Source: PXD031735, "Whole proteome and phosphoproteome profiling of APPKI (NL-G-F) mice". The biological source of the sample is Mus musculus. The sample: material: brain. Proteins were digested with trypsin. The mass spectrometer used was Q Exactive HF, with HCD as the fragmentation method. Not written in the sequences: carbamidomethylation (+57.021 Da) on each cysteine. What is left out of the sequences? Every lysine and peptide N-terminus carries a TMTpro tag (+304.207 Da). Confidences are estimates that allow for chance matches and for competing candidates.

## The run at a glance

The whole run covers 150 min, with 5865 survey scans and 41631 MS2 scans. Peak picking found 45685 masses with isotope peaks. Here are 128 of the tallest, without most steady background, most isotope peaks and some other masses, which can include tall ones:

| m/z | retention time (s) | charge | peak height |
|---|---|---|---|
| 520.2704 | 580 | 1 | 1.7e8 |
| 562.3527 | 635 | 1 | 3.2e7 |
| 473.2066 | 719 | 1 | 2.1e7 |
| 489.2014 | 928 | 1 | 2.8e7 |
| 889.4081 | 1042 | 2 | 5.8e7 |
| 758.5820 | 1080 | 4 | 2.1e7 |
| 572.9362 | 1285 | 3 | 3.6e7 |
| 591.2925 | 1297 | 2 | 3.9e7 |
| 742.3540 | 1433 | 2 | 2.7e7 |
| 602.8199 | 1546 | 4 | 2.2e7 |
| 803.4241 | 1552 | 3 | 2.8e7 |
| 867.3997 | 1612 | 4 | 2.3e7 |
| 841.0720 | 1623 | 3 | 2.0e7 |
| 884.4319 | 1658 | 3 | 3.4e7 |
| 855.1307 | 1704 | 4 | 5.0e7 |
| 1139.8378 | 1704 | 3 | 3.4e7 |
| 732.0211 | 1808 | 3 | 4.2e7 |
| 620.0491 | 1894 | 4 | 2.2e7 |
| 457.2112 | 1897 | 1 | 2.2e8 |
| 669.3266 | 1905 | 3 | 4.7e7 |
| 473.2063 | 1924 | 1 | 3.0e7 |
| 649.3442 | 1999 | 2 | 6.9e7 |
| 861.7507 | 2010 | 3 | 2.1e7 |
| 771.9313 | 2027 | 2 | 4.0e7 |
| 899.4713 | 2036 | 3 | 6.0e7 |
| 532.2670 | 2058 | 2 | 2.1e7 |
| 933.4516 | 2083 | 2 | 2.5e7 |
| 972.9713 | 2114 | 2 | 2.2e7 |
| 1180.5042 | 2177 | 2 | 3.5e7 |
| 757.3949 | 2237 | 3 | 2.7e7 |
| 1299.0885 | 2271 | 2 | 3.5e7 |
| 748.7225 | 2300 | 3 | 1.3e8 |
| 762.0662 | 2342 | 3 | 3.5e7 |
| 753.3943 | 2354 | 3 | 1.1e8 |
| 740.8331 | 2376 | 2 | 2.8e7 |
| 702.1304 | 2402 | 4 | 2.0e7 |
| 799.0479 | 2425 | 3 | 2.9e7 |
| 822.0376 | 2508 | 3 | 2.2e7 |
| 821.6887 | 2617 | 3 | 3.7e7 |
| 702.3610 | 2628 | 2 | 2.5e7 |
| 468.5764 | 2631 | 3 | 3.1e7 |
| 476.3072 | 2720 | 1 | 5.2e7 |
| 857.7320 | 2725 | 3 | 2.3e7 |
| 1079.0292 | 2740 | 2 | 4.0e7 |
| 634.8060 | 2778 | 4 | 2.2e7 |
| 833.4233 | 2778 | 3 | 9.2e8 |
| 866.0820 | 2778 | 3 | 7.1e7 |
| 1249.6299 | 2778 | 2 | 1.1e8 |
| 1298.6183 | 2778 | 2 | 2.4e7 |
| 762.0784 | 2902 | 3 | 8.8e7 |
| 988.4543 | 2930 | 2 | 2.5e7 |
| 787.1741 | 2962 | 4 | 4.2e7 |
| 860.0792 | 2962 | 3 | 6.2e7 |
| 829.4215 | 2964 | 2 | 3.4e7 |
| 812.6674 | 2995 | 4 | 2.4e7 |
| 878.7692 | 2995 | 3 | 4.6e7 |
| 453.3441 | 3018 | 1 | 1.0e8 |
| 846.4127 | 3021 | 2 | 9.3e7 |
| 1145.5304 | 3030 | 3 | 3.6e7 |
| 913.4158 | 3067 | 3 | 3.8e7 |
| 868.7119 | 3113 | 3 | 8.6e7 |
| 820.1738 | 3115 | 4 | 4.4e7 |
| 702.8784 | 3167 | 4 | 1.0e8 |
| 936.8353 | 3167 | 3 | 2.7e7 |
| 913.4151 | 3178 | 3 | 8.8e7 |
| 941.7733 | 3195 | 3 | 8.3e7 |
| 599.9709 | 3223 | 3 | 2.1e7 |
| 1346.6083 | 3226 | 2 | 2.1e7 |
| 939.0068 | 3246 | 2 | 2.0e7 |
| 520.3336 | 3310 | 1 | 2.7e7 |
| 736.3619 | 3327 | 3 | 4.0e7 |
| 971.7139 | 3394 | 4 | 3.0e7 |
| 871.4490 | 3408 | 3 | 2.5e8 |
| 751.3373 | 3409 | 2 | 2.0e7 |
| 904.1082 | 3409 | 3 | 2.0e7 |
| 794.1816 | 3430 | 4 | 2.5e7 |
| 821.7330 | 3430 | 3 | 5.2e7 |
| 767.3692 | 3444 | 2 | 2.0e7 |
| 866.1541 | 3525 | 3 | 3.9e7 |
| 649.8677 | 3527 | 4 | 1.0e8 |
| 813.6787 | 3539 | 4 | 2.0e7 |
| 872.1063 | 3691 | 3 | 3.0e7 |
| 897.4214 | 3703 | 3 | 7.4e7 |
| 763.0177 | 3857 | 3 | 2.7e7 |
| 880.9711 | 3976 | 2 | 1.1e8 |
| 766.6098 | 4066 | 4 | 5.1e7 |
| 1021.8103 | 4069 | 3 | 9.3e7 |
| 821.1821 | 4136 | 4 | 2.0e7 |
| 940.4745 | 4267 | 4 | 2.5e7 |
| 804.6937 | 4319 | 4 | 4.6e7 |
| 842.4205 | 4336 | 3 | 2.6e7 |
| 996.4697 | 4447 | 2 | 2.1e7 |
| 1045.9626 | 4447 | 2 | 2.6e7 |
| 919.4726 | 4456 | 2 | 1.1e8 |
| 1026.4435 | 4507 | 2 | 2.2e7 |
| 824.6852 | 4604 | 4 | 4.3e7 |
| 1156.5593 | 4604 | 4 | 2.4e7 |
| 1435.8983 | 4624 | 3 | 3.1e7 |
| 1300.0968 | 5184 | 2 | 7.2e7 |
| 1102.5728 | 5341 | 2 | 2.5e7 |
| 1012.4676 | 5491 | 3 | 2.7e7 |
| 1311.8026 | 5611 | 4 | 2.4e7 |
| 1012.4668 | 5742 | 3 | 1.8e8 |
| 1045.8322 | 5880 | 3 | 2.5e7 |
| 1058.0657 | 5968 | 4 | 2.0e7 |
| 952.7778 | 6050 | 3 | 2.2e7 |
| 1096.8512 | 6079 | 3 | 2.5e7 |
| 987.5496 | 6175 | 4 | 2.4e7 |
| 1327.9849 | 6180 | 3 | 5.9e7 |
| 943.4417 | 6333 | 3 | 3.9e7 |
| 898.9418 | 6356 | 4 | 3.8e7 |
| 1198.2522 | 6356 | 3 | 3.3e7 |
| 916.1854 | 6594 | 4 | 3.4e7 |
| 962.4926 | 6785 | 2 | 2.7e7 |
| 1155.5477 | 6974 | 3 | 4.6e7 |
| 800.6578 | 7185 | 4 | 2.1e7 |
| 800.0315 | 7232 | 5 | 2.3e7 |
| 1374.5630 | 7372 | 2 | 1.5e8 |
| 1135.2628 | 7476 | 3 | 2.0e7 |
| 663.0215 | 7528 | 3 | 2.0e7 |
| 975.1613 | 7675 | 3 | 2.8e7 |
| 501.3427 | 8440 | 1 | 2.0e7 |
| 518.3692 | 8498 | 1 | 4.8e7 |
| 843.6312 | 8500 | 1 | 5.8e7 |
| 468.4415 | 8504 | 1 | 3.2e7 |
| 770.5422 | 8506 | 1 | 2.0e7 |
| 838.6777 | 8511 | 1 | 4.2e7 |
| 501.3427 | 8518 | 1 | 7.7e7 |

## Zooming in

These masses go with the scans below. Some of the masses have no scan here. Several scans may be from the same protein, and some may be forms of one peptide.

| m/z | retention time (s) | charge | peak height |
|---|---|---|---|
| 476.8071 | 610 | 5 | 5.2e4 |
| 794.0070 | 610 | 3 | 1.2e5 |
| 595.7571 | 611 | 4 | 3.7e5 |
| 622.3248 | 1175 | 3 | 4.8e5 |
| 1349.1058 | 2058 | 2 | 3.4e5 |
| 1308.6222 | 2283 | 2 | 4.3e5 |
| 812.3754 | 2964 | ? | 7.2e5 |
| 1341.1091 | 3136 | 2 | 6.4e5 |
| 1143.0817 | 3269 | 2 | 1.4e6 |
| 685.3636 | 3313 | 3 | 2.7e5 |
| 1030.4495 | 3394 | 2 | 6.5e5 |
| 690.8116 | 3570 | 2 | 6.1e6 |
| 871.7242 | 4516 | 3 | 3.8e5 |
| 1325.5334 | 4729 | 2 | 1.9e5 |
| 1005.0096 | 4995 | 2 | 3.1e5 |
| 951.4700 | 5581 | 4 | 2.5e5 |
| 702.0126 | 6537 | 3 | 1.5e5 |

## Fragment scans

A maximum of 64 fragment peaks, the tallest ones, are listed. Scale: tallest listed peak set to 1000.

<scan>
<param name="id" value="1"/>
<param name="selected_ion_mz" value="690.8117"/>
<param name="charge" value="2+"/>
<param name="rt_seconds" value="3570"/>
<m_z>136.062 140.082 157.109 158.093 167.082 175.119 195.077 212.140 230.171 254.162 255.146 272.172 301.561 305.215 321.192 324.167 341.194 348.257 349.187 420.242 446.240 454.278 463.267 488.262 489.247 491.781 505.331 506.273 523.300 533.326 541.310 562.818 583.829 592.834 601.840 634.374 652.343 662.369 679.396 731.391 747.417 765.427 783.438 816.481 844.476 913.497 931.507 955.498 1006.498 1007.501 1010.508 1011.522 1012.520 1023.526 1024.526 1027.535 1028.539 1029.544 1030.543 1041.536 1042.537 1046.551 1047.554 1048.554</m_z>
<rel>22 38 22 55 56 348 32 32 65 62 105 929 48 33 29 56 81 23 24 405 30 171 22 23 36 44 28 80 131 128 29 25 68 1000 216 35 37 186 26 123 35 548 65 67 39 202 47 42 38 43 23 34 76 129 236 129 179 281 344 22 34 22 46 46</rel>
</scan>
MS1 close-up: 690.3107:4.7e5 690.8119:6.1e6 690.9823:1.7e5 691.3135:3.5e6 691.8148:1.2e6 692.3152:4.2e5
Peak annotations:
y1-H2O	157.109
y1-NH3	158.093
y1	175.119
y2-H2O	254.162
y2-NH3	255.146
y2	272.172
intact tag	305.215
y3-H3PO4	341.194
b1	420.242
y4-H3PO4	454.278
a2	505.331
b2	533.326
a3	634.374
b3	662.369
b4-H3PO4	731.391
b5-H3PO4	844.476
Putative IDs:
* DLES(ph)LS(ph)PR | 99%
From: Protein FAM131B (Fam131b, Q3TY60)

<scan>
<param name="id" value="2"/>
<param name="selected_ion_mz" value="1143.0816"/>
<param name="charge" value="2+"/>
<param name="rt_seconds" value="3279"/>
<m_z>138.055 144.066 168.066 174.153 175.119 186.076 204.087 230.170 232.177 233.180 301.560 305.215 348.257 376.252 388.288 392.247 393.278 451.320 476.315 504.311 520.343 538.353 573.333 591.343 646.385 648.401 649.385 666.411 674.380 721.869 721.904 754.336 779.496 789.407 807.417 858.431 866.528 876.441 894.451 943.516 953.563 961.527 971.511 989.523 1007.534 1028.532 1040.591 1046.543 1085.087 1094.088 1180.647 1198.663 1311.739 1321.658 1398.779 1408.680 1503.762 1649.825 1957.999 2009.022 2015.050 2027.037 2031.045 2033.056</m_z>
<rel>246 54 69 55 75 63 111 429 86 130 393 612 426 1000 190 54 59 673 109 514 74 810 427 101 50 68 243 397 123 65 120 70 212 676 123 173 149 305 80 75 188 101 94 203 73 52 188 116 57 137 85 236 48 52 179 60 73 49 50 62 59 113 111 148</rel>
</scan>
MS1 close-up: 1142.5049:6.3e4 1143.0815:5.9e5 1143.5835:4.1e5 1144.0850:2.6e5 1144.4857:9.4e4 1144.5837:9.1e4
Peak annotations:
intact tag	305.215
a1	348.257
b1	376.252
y1	451.320
a2	476.315
b2	504.311
y2-H2O	520.343
y2	538.353
b3-H2O	573.333
b3	591.343
y3-H2O	648.401
y3-NH3	649.385
y3	666.411
b4-H2O	674.380
y4	779.496
b5-H2O	789.407
b5	807.417
y5	866.528
b6-H3PO4	876.441
y6	953.563
b7-H3PO4	989.523
y7	1040.591
b8-H3PO4	1046.543
parent-H3PO4²⁺	1094.088
y9-H2O	1180.647
y9	1198.663
y10	1311.739
b11-H3PO4	1321.658
b12-H3PO4	1408.680
b14-H3PO4	1649.825
Putative IDs:
* AQSTDS(ph)LGTSSSLQSK | 55%
* AQST(ph)DSLGTSSSLQSK | 30%
* AQS(ph)TDSLGTSSSLQSK | 10%
Positional isomers that this scan does not fully resolve.
From: Rab GTPase-binding effector protein 1 (Rabep1, O35551)

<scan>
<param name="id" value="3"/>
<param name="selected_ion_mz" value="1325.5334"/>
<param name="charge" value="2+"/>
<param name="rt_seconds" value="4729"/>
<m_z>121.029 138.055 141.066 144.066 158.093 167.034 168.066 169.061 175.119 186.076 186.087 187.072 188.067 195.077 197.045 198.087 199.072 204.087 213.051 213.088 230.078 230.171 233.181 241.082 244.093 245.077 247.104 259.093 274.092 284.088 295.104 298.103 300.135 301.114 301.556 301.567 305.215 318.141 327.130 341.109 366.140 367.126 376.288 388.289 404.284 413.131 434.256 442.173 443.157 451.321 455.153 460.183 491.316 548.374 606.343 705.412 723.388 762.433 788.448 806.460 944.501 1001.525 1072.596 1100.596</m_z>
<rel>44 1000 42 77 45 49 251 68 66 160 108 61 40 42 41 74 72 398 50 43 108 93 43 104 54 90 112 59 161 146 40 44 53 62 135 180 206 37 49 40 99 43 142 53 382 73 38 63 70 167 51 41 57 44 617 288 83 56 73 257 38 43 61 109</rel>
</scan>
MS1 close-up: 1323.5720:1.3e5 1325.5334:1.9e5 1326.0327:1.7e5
Peak annotations:
y2-NH3	230.078
int GDA	244.093
y2	247.104
y3-NH3	301.114
intact tag	305.215
y3	318.141
a1	376.288
b1	404.284
int VTS(ph)S	455.153
b2	491.316
b3	606.343
b4	705.412
b5-H2O	788.448
b5	806.460
Putative IDs:
* VSDVTS(ph)SGVQS(ph)FDEEEGDANN | 55%
* VSDVTSS(ph)GVQS(ph)FDEEEGDANN | 25%
* VSDVTS(ph)S(ph)GVQSFDEEEGDANN | 10%
Positional isomers that this scan does not fully resolve.
From: Protein FAM131B (Fam131b, Q3TY60)

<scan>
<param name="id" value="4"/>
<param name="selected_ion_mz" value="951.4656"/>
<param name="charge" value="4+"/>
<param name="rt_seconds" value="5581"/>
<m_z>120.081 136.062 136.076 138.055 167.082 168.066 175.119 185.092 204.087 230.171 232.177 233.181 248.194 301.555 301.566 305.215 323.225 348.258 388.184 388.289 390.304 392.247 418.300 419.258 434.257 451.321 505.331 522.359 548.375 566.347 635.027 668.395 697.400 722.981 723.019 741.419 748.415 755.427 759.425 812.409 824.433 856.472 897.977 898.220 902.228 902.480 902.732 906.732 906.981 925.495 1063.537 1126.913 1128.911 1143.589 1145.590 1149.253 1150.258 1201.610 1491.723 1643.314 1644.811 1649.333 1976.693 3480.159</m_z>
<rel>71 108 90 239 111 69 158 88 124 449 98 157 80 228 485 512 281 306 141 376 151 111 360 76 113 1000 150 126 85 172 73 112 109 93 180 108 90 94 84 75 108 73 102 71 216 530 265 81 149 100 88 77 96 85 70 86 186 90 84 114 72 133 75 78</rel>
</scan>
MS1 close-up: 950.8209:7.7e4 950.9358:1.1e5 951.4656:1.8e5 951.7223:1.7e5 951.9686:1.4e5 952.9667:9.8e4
Peak annotations:
imm. F	120.081
imm. Y	136.076
intact tag	305.215
a1	390.304
b1	418.300
y1	451.321
b2	505.331
y2	566.347
b3	668.395
y6²⁺	697.400
b4	755.427
y4	824.433
b5	856.472
b6-H3PO4	925.495
Putative IDs:
* LSYSTS(ph)QEFSSREELLS(ph)HKEEDK selected as M+1 | 15%
* LSYSTS(ph)QEFS(ph)SREELLSHKEEDK selected as M+1 | 15%
* LSYSTS(ph)QEFSS(ph)REELLSHKEEDK selected as M+1 | 15%
* LSYSTSQEFS(ph)SREELLS(ph)HKEEDK selected as M+1 | 10%
Positional isomers that this scan does not fully resolve.
From: Family with sequence similarity 171, member A1 (Fam171a1, A2ATK9), if the peptide is right

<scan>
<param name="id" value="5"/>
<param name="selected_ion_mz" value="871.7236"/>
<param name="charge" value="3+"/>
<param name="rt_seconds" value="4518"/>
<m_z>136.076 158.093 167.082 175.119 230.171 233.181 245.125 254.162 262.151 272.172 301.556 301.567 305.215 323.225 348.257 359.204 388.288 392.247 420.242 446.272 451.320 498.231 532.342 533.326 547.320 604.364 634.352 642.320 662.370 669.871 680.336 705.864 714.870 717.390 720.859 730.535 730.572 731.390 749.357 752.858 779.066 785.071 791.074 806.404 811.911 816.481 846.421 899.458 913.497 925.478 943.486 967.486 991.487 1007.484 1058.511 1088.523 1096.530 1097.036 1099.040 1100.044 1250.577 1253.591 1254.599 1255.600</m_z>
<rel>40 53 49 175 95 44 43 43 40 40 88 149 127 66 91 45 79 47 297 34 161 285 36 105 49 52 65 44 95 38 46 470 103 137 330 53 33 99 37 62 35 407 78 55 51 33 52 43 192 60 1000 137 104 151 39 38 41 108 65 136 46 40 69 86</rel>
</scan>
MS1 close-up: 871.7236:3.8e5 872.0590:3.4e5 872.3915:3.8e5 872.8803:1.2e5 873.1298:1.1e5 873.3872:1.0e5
Against scan 1, this peptide measures about 1232.54 Da heavier. Shared peaks include scan 1's b1, b2, b3 and y1.
Peak annotations:
y1-NH3	158.093
y1	175.119
y2-NH3	245.125
y2	262.151
intact tag	305.215
a1	392.247
b1	420.242
y4	446.272
b2	533.326
y5	547.320
y6	634.352
b3	662.370
y7-CH4SO	717.390
y13-CH4SO²⁺	720.859
b4-H3PO4	731.390
y13²⁺	752.858
y9-CH4SO	943.486
y9	1007.484
y10-CH4SO	1058.511
Putative IDs:
* DLES(ph)LS(ph)PREDPEM(ox)STALSR | 99%
From: Protein FAM131B (Fam131b, Q3TY60)

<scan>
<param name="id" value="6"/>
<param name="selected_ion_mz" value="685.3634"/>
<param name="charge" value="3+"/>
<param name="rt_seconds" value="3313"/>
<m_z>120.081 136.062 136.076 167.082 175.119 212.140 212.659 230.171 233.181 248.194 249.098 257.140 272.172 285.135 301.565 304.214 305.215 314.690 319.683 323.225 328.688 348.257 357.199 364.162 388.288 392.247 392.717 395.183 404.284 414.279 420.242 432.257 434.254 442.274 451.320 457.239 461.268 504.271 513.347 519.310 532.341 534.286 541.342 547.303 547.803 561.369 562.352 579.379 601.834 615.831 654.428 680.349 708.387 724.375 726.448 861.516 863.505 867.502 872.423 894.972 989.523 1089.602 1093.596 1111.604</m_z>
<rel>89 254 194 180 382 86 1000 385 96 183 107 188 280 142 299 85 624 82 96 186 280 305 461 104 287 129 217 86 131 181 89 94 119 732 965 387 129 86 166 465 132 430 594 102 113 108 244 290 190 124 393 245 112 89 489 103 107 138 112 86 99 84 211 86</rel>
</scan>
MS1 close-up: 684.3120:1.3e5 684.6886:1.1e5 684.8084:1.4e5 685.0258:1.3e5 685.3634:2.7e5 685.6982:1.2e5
Peak annotations:
imm. F	120.081
intact tag	305.215
int PEH	364.162
a1	414.279
y4²⁺	432.257
b6-H3PO4²⁺	434.254
b1	442.274
y1	451.320
a2	513.347
b2	541.342
b8-H3PO4²⁺	547.303
b8-H3PO4²⁺ iso1	547.803
y2-H2O	561.369
y2-NH3	562.352
y2	579.379
b9-H3PO4²⁺	615.831
b3	654.428
y10-H3PO4²⁺	708.387
y3	726.448
y4	863.505
b6-H3PO4	867.502
y6	1089.602
b8-H3PO4	1093.596
Putative IDs:
* HVLS(ph)GSPEHFQK | 55%
* HVLSGS(ph)PEHFQK | 45%
Positional isomers that this scan does not fully resolve.
From: Coiled-coil domain-containing protein 85A (Ccdc85a, Q5SP85)

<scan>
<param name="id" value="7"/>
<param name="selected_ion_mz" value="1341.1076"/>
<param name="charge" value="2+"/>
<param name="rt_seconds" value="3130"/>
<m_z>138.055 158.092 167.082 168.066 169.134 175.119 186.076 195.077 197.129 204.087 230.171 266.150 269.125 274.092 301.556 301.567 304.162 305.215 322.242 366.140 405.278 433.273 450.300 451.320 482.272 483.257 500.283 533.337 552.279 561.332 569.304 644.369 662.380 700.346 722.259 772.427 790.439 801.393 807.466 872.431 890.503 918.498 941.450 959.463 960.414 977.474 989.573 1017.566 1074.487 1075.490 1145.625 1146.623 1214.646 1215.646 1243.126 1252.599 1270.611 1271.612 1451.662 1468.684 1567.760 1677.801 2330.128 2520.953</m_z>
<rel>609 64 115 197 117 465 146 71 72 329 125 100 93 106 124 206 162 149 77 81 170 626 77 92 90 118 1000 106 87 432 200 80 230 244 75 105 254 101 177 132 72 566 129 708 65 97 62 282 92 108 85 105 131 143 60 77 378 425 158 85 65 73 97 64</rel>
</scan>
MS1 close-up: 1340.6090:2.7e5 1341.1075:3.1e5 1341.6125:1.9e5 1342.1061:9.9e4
Peak annotations:
y1-NH3	158.092
int PV-CO	169.134
y1	175.119
int PV	197.129
y2	304.162
intact tag	305.215
a1	405.278
b1	433.273
y4-H2O	482.272
y4-NH3	483.257
y4	500.283
a2	533.337
b2	561.332
y5-H3PO4	569.304
b3-H2O	644.369
b3	662.380
y6-H3PO4	700.346
b4-H2O	772.427
b4	790.439
y7-H3PO4	801.393
y8-H3PO4	872.431
a5	890.503
b5	918.498
y9-H3PO4	959.463
a6	989.573
b6	1017.566
y10-H3PO4	1074.487
y19-H3PO4²⁺	1075.490
b7	1145.625
b7 iso1	1146.623
b8-H3PO4	1214.646
b8-H3PO4 iso1	1215.646
y12-H3PO4	1270.611
y12-H3PO4 iso1	1271.612
Putative IDs:
* QQTQQVQS(ph)PVDSATMS(ph)PVER selected as M+1 | 99%
From: RAS protein activator like 2 (Rasal2, E9PW37)

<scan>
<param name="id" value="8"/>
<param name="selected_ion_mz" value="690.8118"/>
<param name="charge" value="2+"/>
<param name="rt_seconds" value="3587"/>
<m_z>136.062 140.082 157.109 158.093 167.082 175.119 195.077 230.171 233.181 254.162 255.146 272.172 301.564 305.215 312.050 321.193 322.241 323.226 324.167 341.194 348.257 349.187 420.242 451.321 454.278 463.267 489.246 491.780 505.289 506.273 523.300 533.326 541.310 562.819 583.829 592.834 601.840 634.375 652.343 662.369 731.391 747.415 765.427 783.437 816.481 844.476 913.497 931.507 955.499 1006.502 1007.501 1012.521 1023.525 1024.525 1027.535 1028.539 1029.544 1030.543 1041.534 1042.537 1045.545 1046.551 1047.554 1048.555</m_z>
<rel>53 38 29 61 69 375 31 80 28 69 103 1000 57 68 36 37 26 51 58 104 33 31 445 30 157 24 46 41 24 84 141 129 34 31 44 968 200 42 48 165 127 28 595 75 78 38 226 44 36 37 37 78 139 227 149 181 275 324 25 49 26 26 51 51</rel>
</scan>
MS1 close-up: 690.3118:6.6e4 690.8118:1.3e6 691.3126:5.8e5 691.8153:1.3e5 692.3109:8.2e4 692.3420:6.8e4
The same precursor as scan 1 and at about the same time. Shared peaks include that scan's b1, b2, b3, y1 and y2.
Peak annotations:
y1-H2O	157.109
y1-NH3	158.093
y1	175.119
y2-H2O	254.162
y2-NH3	255.146
y2	272.172
intact tag	305.215
y3-H3PO4	341.194
b1	420.242
y4-H3PO4	454.278
b2	533.326
a3	634.375
b3	662.369
b4-H3PO4	731.391
b5-H3PO4	844.476
Putative IDs:
* DLES(ph)LS(ph)PR | 99%
From: Protein FAM131B (Fam131b, Q3TY60)

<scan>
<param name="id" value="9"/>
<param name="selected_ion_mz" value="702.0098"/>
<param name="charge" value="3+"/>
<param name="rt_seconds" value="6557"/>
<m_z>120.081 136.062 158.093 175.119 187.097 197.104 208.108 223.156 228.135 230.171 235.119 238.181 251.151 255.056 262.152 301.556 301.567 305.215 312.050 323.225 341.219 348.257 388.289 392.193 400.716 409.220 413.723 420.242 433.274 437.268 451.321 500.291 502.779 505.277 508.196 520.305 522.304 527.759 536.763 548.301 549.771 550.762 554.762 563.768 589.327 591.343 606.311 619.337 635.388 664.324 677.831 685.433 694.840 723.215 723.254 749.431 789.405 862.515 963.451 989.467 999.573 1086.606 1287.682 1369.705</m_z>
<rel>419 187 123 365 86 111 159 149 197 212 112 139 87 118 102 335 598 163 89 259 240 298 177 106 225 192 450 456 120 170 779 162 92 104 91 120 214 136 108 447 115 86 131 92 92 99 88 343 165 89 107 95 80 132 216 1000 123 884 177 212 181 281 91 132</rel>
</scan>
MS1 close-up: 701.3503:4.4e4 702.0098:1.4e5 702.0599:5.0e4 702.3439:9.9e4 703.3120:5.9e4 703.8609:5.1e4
Peak annotations:
imm. F	120.081
y1-NH3	158.093
y1	175.119
int HI-CO	223.156
int IN	228.135
int HI	251.151
y2	262.152
intact tag	305.215
int INL	341.219
y3-NH3	392.193
y3	409.220
b1	420.242
y8²⁺	500.291
y4-NH3	505.277
a2	520.305
y4	522.304
b2	548.301
a3	591.343
b3	619.337
y5	635.388
y6	749.431
b5-H3PO4	789.405
y7	862.515
y8	999.573
y9	1086.606
Putative IDs:
* DQATS(ph)MSHINLLFSR | 45%
* DQAT(ph)SMSHINLLFSR | 45%
Positional isomers that this scan does not fully resolve.
From: Family with sequence similarity 171, member A1 (Fam171a1, A2ATK9)

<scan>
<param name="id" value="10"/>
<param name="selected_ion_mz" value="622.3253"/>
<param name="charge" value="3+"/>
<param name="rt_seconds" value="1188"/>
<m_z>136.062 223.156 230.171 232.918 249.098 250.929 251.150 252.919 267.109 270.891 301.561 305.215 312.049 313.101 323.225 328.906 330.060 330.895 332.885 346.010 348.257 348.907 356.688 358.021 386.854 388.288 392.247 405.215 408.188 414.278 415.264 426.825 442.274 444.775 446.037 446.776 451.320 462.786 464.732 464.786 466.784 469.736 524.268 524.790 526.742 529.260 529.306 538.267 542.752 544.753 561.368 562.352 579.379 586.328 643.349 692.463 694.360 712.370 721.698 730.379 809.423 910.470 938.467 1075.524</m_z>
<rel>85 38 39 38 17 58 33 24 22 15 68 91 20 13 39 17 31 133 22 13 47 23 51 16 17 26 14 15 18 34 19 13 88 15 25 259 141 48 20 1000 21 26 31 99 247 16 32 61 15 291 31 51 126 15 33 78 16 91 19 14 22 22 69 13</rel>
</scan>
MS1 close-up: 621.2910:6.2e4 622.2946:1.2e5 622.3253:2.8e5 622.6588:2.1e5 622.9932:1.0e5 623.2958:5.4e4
Peak annotations:
intact tag	305.215
b5-H3PO4²⁺	356.688
b6-H3PO4²⁺	405.215
a1	414.278
y4²⁺	415.264
b1	442.274
y1	451.320
b7-H3PO4²⁺	469.736
b2	529.306
b8-H3PO4²⁺	538.267
y2-H2O	561.368
y2-NH3	562.352
y2	579.379
b3	586.328
b4	643.349
y3	692.463
b5-H3PO4	712.370
b6-H3PO4	809.423
b7-H3PO4	938.467
b8-H3PO4	1075.524
Putative IDs:
* HSGGS(ph)PEHLQK | 99%
From: Coiled-coil domain-containing protein 85A (Ccdc85a, Q5SP85)

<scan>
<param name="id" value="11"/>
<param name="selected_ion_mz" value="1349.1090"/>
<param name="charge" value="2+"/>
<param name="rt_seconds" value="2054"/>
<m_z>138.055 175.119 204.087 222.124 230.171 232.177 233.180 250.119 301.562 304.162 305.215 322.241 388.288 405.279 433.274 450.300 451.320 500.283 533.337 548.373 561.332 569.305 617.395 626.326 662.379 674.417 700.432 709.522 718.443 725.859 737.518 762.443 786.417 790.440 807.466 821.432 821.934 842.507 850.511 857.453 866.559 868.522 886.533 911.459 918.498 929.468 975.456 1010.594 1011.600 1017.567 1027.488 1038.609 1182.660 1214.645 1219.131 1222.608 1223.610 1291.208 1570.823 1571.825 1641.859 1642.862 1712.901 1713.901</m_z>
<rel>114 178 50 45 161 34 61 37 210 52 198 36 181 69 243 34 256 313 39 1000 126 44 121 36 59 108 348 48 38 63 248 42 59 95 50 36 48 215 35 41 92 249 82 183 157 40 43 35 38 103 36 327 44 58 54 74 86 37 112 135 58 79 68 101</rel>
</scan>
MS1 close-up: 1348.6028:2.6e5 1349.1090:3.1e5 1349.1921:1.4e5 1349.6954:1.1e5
Peak annotations:
y1	175.119
y2	304.162
intact tag	305.215
a1	405.279
b1	433.274
y4	500.283
a2	533.337
b2	561.332
y5-H3PO4	569.305
b3	662.379
a4	762.443
b4	790.440
b5	918.498
y9-H3PO4	975.456
b6	1017.567
b8-H3PO4	1214.645
Putative IDs:
* QQTQQVQS(ph)PVDSATM(ox)S(ph)PVER selected as M+1 | 95%
From: RAS protein activator like 2 (Rasal2, E9PW37)

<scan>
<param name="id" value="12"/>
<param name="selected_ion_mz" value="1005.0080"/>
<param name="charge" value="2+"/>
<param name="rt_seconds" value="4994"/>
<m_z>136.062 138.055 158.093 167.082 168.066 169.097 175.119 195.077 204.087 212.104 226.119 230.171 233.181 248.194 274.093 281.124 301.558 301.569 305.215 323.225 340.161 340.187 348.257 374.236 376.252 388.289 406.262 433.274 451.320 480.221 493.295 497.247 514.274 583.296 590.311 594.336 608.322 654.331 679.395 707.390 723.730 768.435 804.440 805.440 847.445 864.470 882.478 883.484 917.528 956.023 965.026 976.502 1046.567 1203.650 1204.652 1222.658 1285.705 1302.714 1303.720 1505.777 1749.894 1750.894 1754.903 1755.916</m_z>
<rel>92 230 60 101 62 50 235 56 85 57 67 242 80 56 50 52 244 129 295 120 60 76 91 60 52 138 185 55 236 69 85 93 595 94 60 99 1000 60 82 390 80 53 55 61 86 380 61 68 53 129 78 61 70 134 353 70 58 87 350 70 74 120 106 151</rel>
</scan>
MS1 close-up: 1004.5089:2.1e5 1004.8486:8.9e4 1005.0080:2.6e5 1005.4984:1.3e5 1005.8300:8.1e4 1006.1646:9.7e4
Peak annotations:
y1-NH3	158.093
y1	175.119
int PN	212.104
intact tag	305.215
int PNQ	340.161
int PLE	340.187
b1	406.262
b2	493.295
y4-NH3	497.247
y4	514.274
y5-H3PO4	583.296
b3-H2O	590.311
b3	608.322
y6-H3PO4	654.331
a4	679.395
b4	707.390
b5	804.440
b5 iso1	805.440
y8-H3PO4	864.470
b6	917.528
b7	1046.567
y11-H3PO4	1203.650
y11-H3PO4 iso1	1204.652
y12-H3PO4	1302.714
y12-H3PO4 iso1	1303.720
Putative IDs:
* TSDVPLEPLAS(ph)PNQR selected as M+1 | 99%
From: Family with sequence similarity 171, member A1 (Fam171a1, A2ATK9)

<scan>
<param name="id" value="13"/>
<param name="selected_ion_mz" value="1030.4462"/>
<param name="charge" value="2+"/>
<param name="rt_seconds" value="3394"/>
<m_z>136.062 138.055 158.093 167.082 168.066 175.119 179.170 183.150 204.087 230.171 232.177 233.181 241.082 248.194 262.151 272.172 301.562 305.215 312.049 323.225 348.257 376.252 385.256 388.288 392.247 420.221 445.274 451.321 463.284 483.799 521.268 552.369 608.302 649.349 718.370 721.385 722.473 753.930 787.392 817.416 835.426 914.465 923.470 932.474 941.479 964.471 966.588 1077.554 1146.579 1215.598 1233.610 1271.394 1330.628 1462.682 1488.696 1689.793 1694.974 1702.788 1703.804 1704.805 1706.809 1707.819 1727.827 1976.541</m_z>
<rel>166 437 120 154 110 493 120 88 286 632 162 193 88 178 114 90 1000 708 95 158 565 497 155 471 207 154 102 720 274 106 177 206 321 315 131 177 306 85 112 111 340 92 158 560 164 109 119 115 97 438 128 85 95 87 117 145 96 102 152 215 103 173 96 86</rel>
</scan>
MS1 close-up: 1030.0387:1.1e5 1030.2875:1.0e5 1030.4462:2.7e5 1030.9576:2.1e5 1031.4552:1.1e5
Peak annotations:
y1-NH3	158.093
y1	175.119
y2	262.151
intact tag	305.215
a1	348.257
b1	376.252
y4	420.221
b2-H2O	445.274
b2	463.284
y5	521.268
y6	608.302
b4	649.349
b5-H3PO4	718.370
y7	721.385
y8-H2O	817.416
y8	835.426
y9	964.471
y10	1077.554
y11-H3PO4	1146.579
Putative IDs:
* ASADS(ph)S(ph)LENLSTASSR | 99%
From: RAS protein activator like 2 (Rasal2, E9PW37)

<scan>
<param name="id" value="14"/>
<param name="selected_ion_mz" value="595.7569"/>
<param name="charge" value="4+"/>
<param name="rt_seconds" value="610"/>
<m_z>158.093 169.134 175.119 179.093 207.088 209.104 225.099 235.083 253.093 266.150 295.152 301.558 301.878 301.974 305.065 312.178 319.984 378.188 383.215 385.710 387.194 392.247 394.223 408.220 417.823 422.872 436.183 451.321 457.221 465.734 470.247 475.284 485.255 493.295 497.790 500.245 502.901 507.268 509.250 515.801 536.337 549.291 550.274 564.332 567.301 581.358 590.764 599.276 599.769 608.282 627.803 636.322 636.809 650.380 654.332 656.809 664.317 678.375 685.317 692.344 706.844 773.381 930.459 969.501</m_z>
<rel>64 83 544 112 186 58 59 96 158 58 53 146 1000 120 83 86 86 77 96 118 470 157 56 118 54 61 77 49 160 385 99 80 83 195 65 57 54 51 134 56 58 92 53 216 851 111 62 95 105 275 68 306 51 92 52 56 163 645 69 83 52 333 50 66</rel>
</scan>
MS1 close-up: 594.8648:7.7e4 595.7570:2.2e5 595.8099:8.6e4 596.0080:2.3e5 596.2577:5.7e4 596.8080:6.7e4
Peak annotations:
y1-NH3	158.093
y1	175.119
int AH	209.104
int HD-CO	225.099
int HD	253.093
y2-NH3	295.152
int HS(ph)	305.065
y2	312.178
y3	383.215
y7-H3PO4²⁺	387.194
b1	392.247
b5²⁺	408.220
y7²⁺	436.183
b6-NH3²⁺	457.221
b6²⁺	465.734
y4	470.247
b2-H2O	475.284
y9-H3PO4²⁺	485.255
b2	493.295
b7-H2O²⁺	500.245
b7²⁺	509.250
a3	536.337
y5-H2O	549.291
y5-NH3	550.274
b3	564.332
y5	567.301
b9-H3PO4²⁺	608.282
y6-H3PO4	636.322
a4	650.380
b10-H3PO4²⁺	656.809
b4	678.375
y7-H3PO4	773.381
b6	930.459
y9-H3PO4	969.501
Putative IDs:
* STANHDSES(ph)PVHS(ph)PSAHR | 90%
* STANHDS(ph)ESPVHS(ph)PSAHR | 5%
Positional isomers that this scan does not fully resolve.
From: Lysosomal-trafficking regulator (Lyst, P97412)

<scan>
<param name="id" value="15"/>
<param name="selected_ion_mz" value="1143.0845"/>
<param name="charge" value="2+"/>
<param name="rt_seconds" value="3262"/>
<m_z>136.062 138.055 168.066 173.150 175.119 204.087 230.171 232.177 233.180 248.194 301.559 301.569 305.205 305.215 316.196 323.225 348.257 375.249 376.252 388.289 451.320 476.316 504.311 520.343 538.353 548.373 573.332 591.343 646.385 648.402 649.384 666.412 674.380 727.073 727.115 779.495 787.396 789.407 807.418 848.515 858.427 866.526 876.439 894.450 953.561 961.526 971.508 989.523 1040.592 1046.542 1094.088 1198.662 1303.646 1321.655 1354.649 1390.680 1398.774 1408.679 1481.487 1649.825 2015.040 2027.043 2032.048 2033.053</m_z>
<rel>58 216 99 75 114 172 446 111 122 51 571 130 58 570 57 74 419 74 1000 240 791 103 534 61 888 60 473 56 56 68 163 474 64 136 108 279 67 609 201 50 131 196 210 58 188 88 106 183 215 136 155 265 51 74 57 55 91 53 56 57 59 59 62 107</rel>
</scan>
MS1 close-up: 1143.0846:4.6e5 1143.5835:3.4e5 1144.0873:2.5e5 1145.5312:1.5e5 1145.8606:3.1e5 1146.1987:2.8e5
Peak annotations:
intact tag	305.215
a1	348.257
b1	376.252
y1	451.320
a2	476.316
b2	504.311
y2-H2O	520.343
y2	538.353
b3-H2O	573.332
b3	591.343
y3-H2O	648.402
y3-NH3	649.384
y3	666.412
b4-H2O	674.380
y4	779.495
b5-H2O	789.407
b5	807.418
y5-H2O	848.515
y5	866.526
b6-H3PO4	876.439
y6	953.561
b7-H3PO4	989.523
y7	1040.592
b8-H3PO4	1046.542
parent-H3PO4²⁺	1094.088
y9	1198.662
b11-H3PO4	1321.655
b12-H3PO4	1408.679
b14-H3PO4	1649.825
Putative IDs:
* AQSTDS(ph)LGTSSSLQSK | 75%
* AQST(ph)DSLGTSSSLQSK | 20%
Positional isomers that this scan does not fully resolve.
From: Rab GTPase-binding effector protein 1 (Rabep1, O35551)

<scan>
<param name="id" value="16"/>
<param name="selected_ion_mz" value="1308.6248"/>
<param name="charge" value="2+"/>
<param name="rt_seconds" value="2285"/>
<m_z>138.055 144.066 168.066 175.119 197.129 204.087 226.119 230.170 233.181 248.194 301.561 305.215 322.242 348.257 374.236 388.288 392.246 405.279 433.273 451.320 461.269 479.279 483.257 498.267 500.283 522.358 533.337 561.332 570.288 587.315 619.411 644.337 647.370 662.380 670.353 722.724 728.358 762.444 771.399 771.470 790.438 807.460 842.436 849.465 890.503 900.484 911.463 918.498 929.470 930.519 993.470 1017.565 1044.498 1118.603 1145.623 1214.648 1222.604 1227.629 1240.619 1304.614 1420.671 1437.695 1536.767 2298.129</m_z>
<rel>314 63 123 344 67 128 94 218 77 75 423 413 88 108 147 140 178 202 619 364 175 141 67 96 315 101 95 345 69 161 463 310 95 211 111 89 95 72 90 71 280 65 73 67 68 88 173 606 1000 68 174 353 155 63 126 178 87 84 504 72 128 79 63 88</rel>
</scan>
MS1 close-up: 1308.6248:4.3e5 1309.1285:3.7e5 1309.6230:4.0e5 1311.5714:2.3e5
Peak annotations:
y1	175.119
intact tag	305.215
a1	405.279
b1	433.273
y4-NH3	483.257
y4	500.283
a2	533.337
b2	561.332
y5-NH3	570.288
y5	587.315
b3	662.380
y6-CH4SO	670.353
a4	762.444
y7-CH4SO	771.399
b4	790.438
y8-CH4SO	842.436
a5	890.503
b5-H2O	900.484
b5	918.498
y9-CH4SO	929.470
y9	993.470
b6	1017.565
y10-CH4SO	1044.498
b7	1145.623
b8-H3PO4	1214.648
y12-CH4SO	1240.619
y12	1304.614
Putative IDs:
* QQTQQVQS(ph)PVDSATM(ox)SPVER | 99%
From: RAS protein activator like 2 (Rasal2, E9PW37)

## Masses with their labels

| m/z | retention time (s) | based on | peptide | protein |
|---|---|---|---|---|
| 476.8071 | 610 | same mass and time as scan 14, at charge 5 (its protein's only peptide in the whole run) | STANHDSES(ph)PVHS(ph)PSAHR (site uncertain) | Lyst (rests on one peptide) |
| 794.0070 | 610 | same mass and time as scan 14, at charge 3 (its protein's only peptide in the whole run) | STANHDSES(ph)PVHS(ph)PSAHR (site uncertain) | Lyst (rests on one peptide) |
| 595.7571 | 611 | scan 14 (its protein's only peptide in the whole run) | STANHDSES(ph)PVHS(ph)PSAHR (site uncertain) | Lyst (rests on one peptide) |
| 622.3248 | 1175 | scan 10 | HSGGS(ph)PEHLQK | Ccdc85a |
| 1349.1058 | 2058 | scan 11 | QQTQQVQS(ph)PVDSATM(ox)S(ph)PVER selected as M+1 | Rasal2 |
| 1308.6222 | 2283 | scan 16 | QQTQQVQS(ph)PVDSATM(ox)SPVER | Rasal2 |
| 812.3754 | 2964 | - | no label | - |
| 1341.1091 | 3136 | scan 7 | QQTQQVQS(ph)PVDSATMS(ph)PVER selected as M+1 | Rasal2 |
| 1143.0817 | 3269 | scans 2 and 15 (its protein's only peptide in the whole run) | AQSTDS(ph)LGTSSSLQSK (site uncertain) | Rabep1 (rests on one peptide) |
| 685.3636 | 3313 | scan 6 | HVLS(ph)GSPEHFQK (site uncertain) | Ccdc85a |
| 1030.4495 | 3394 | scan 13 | ASADS(ph)S(ph)LENLSTASSR | Rasal2 |
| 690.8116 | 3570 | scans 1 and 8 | DLES(ph)LS(ph)PR | Fam131b |
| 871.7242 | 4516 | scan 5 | DLES(ph)LS(ph)PREDPEM(ox)STALSR | Fam131b |
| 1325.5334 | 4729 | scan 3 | VSDVTS(ph)SGVQS(ph)FDEEEGDANN (site uncertain) | Fam131b |
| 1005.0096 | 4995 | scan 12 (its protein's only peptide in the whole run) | TSDVPLEPLAS(ph)PNQR selected as M+1 | Fam171a1 (rests on one peptide) |
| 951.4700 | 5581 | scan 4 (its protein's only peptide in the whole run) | LSYSTS(ph)QEFSSREELLS(ph)HKEEDK selected as M+1 (only a guess) | Fam171a1, if the peptide is right (rests on one peptide) |
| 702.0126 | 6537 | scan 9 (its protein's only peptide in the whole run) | DQATS(ph)MSHINLLFSR (site uncertain) | Fam171a1 (rests on one peptide) |

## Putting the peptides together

- Scans 1, 3, 5 and 8: 3 peptides of Protein FAM131B (Fam131b, Q3TY60). These scans cover residues 292-310 and 312-332 of its 332 residues.
- Scans 6 and 10: 2 peptides of Coiled-coil domain-containing protein 85A (Ccdc85a, Q5SP85). These scans cover residues 303-314 and 326-336 of its 500 residues.
- Scans 7, 11, 13 and 16: 2 peptides of RAS protein activator like 2 (Rasal2, E9PW37). These scans cover residues 945-960 and 1086-1105 of its 1286 residues.
- Scans 9 and 12: 2 peptides of Family with sequence similarity 171, member A1 (Fam171a1, A2ATK9). These scans cover residues 354-368 and 839-853 of its 892 residues. Scan 4 may belong here too.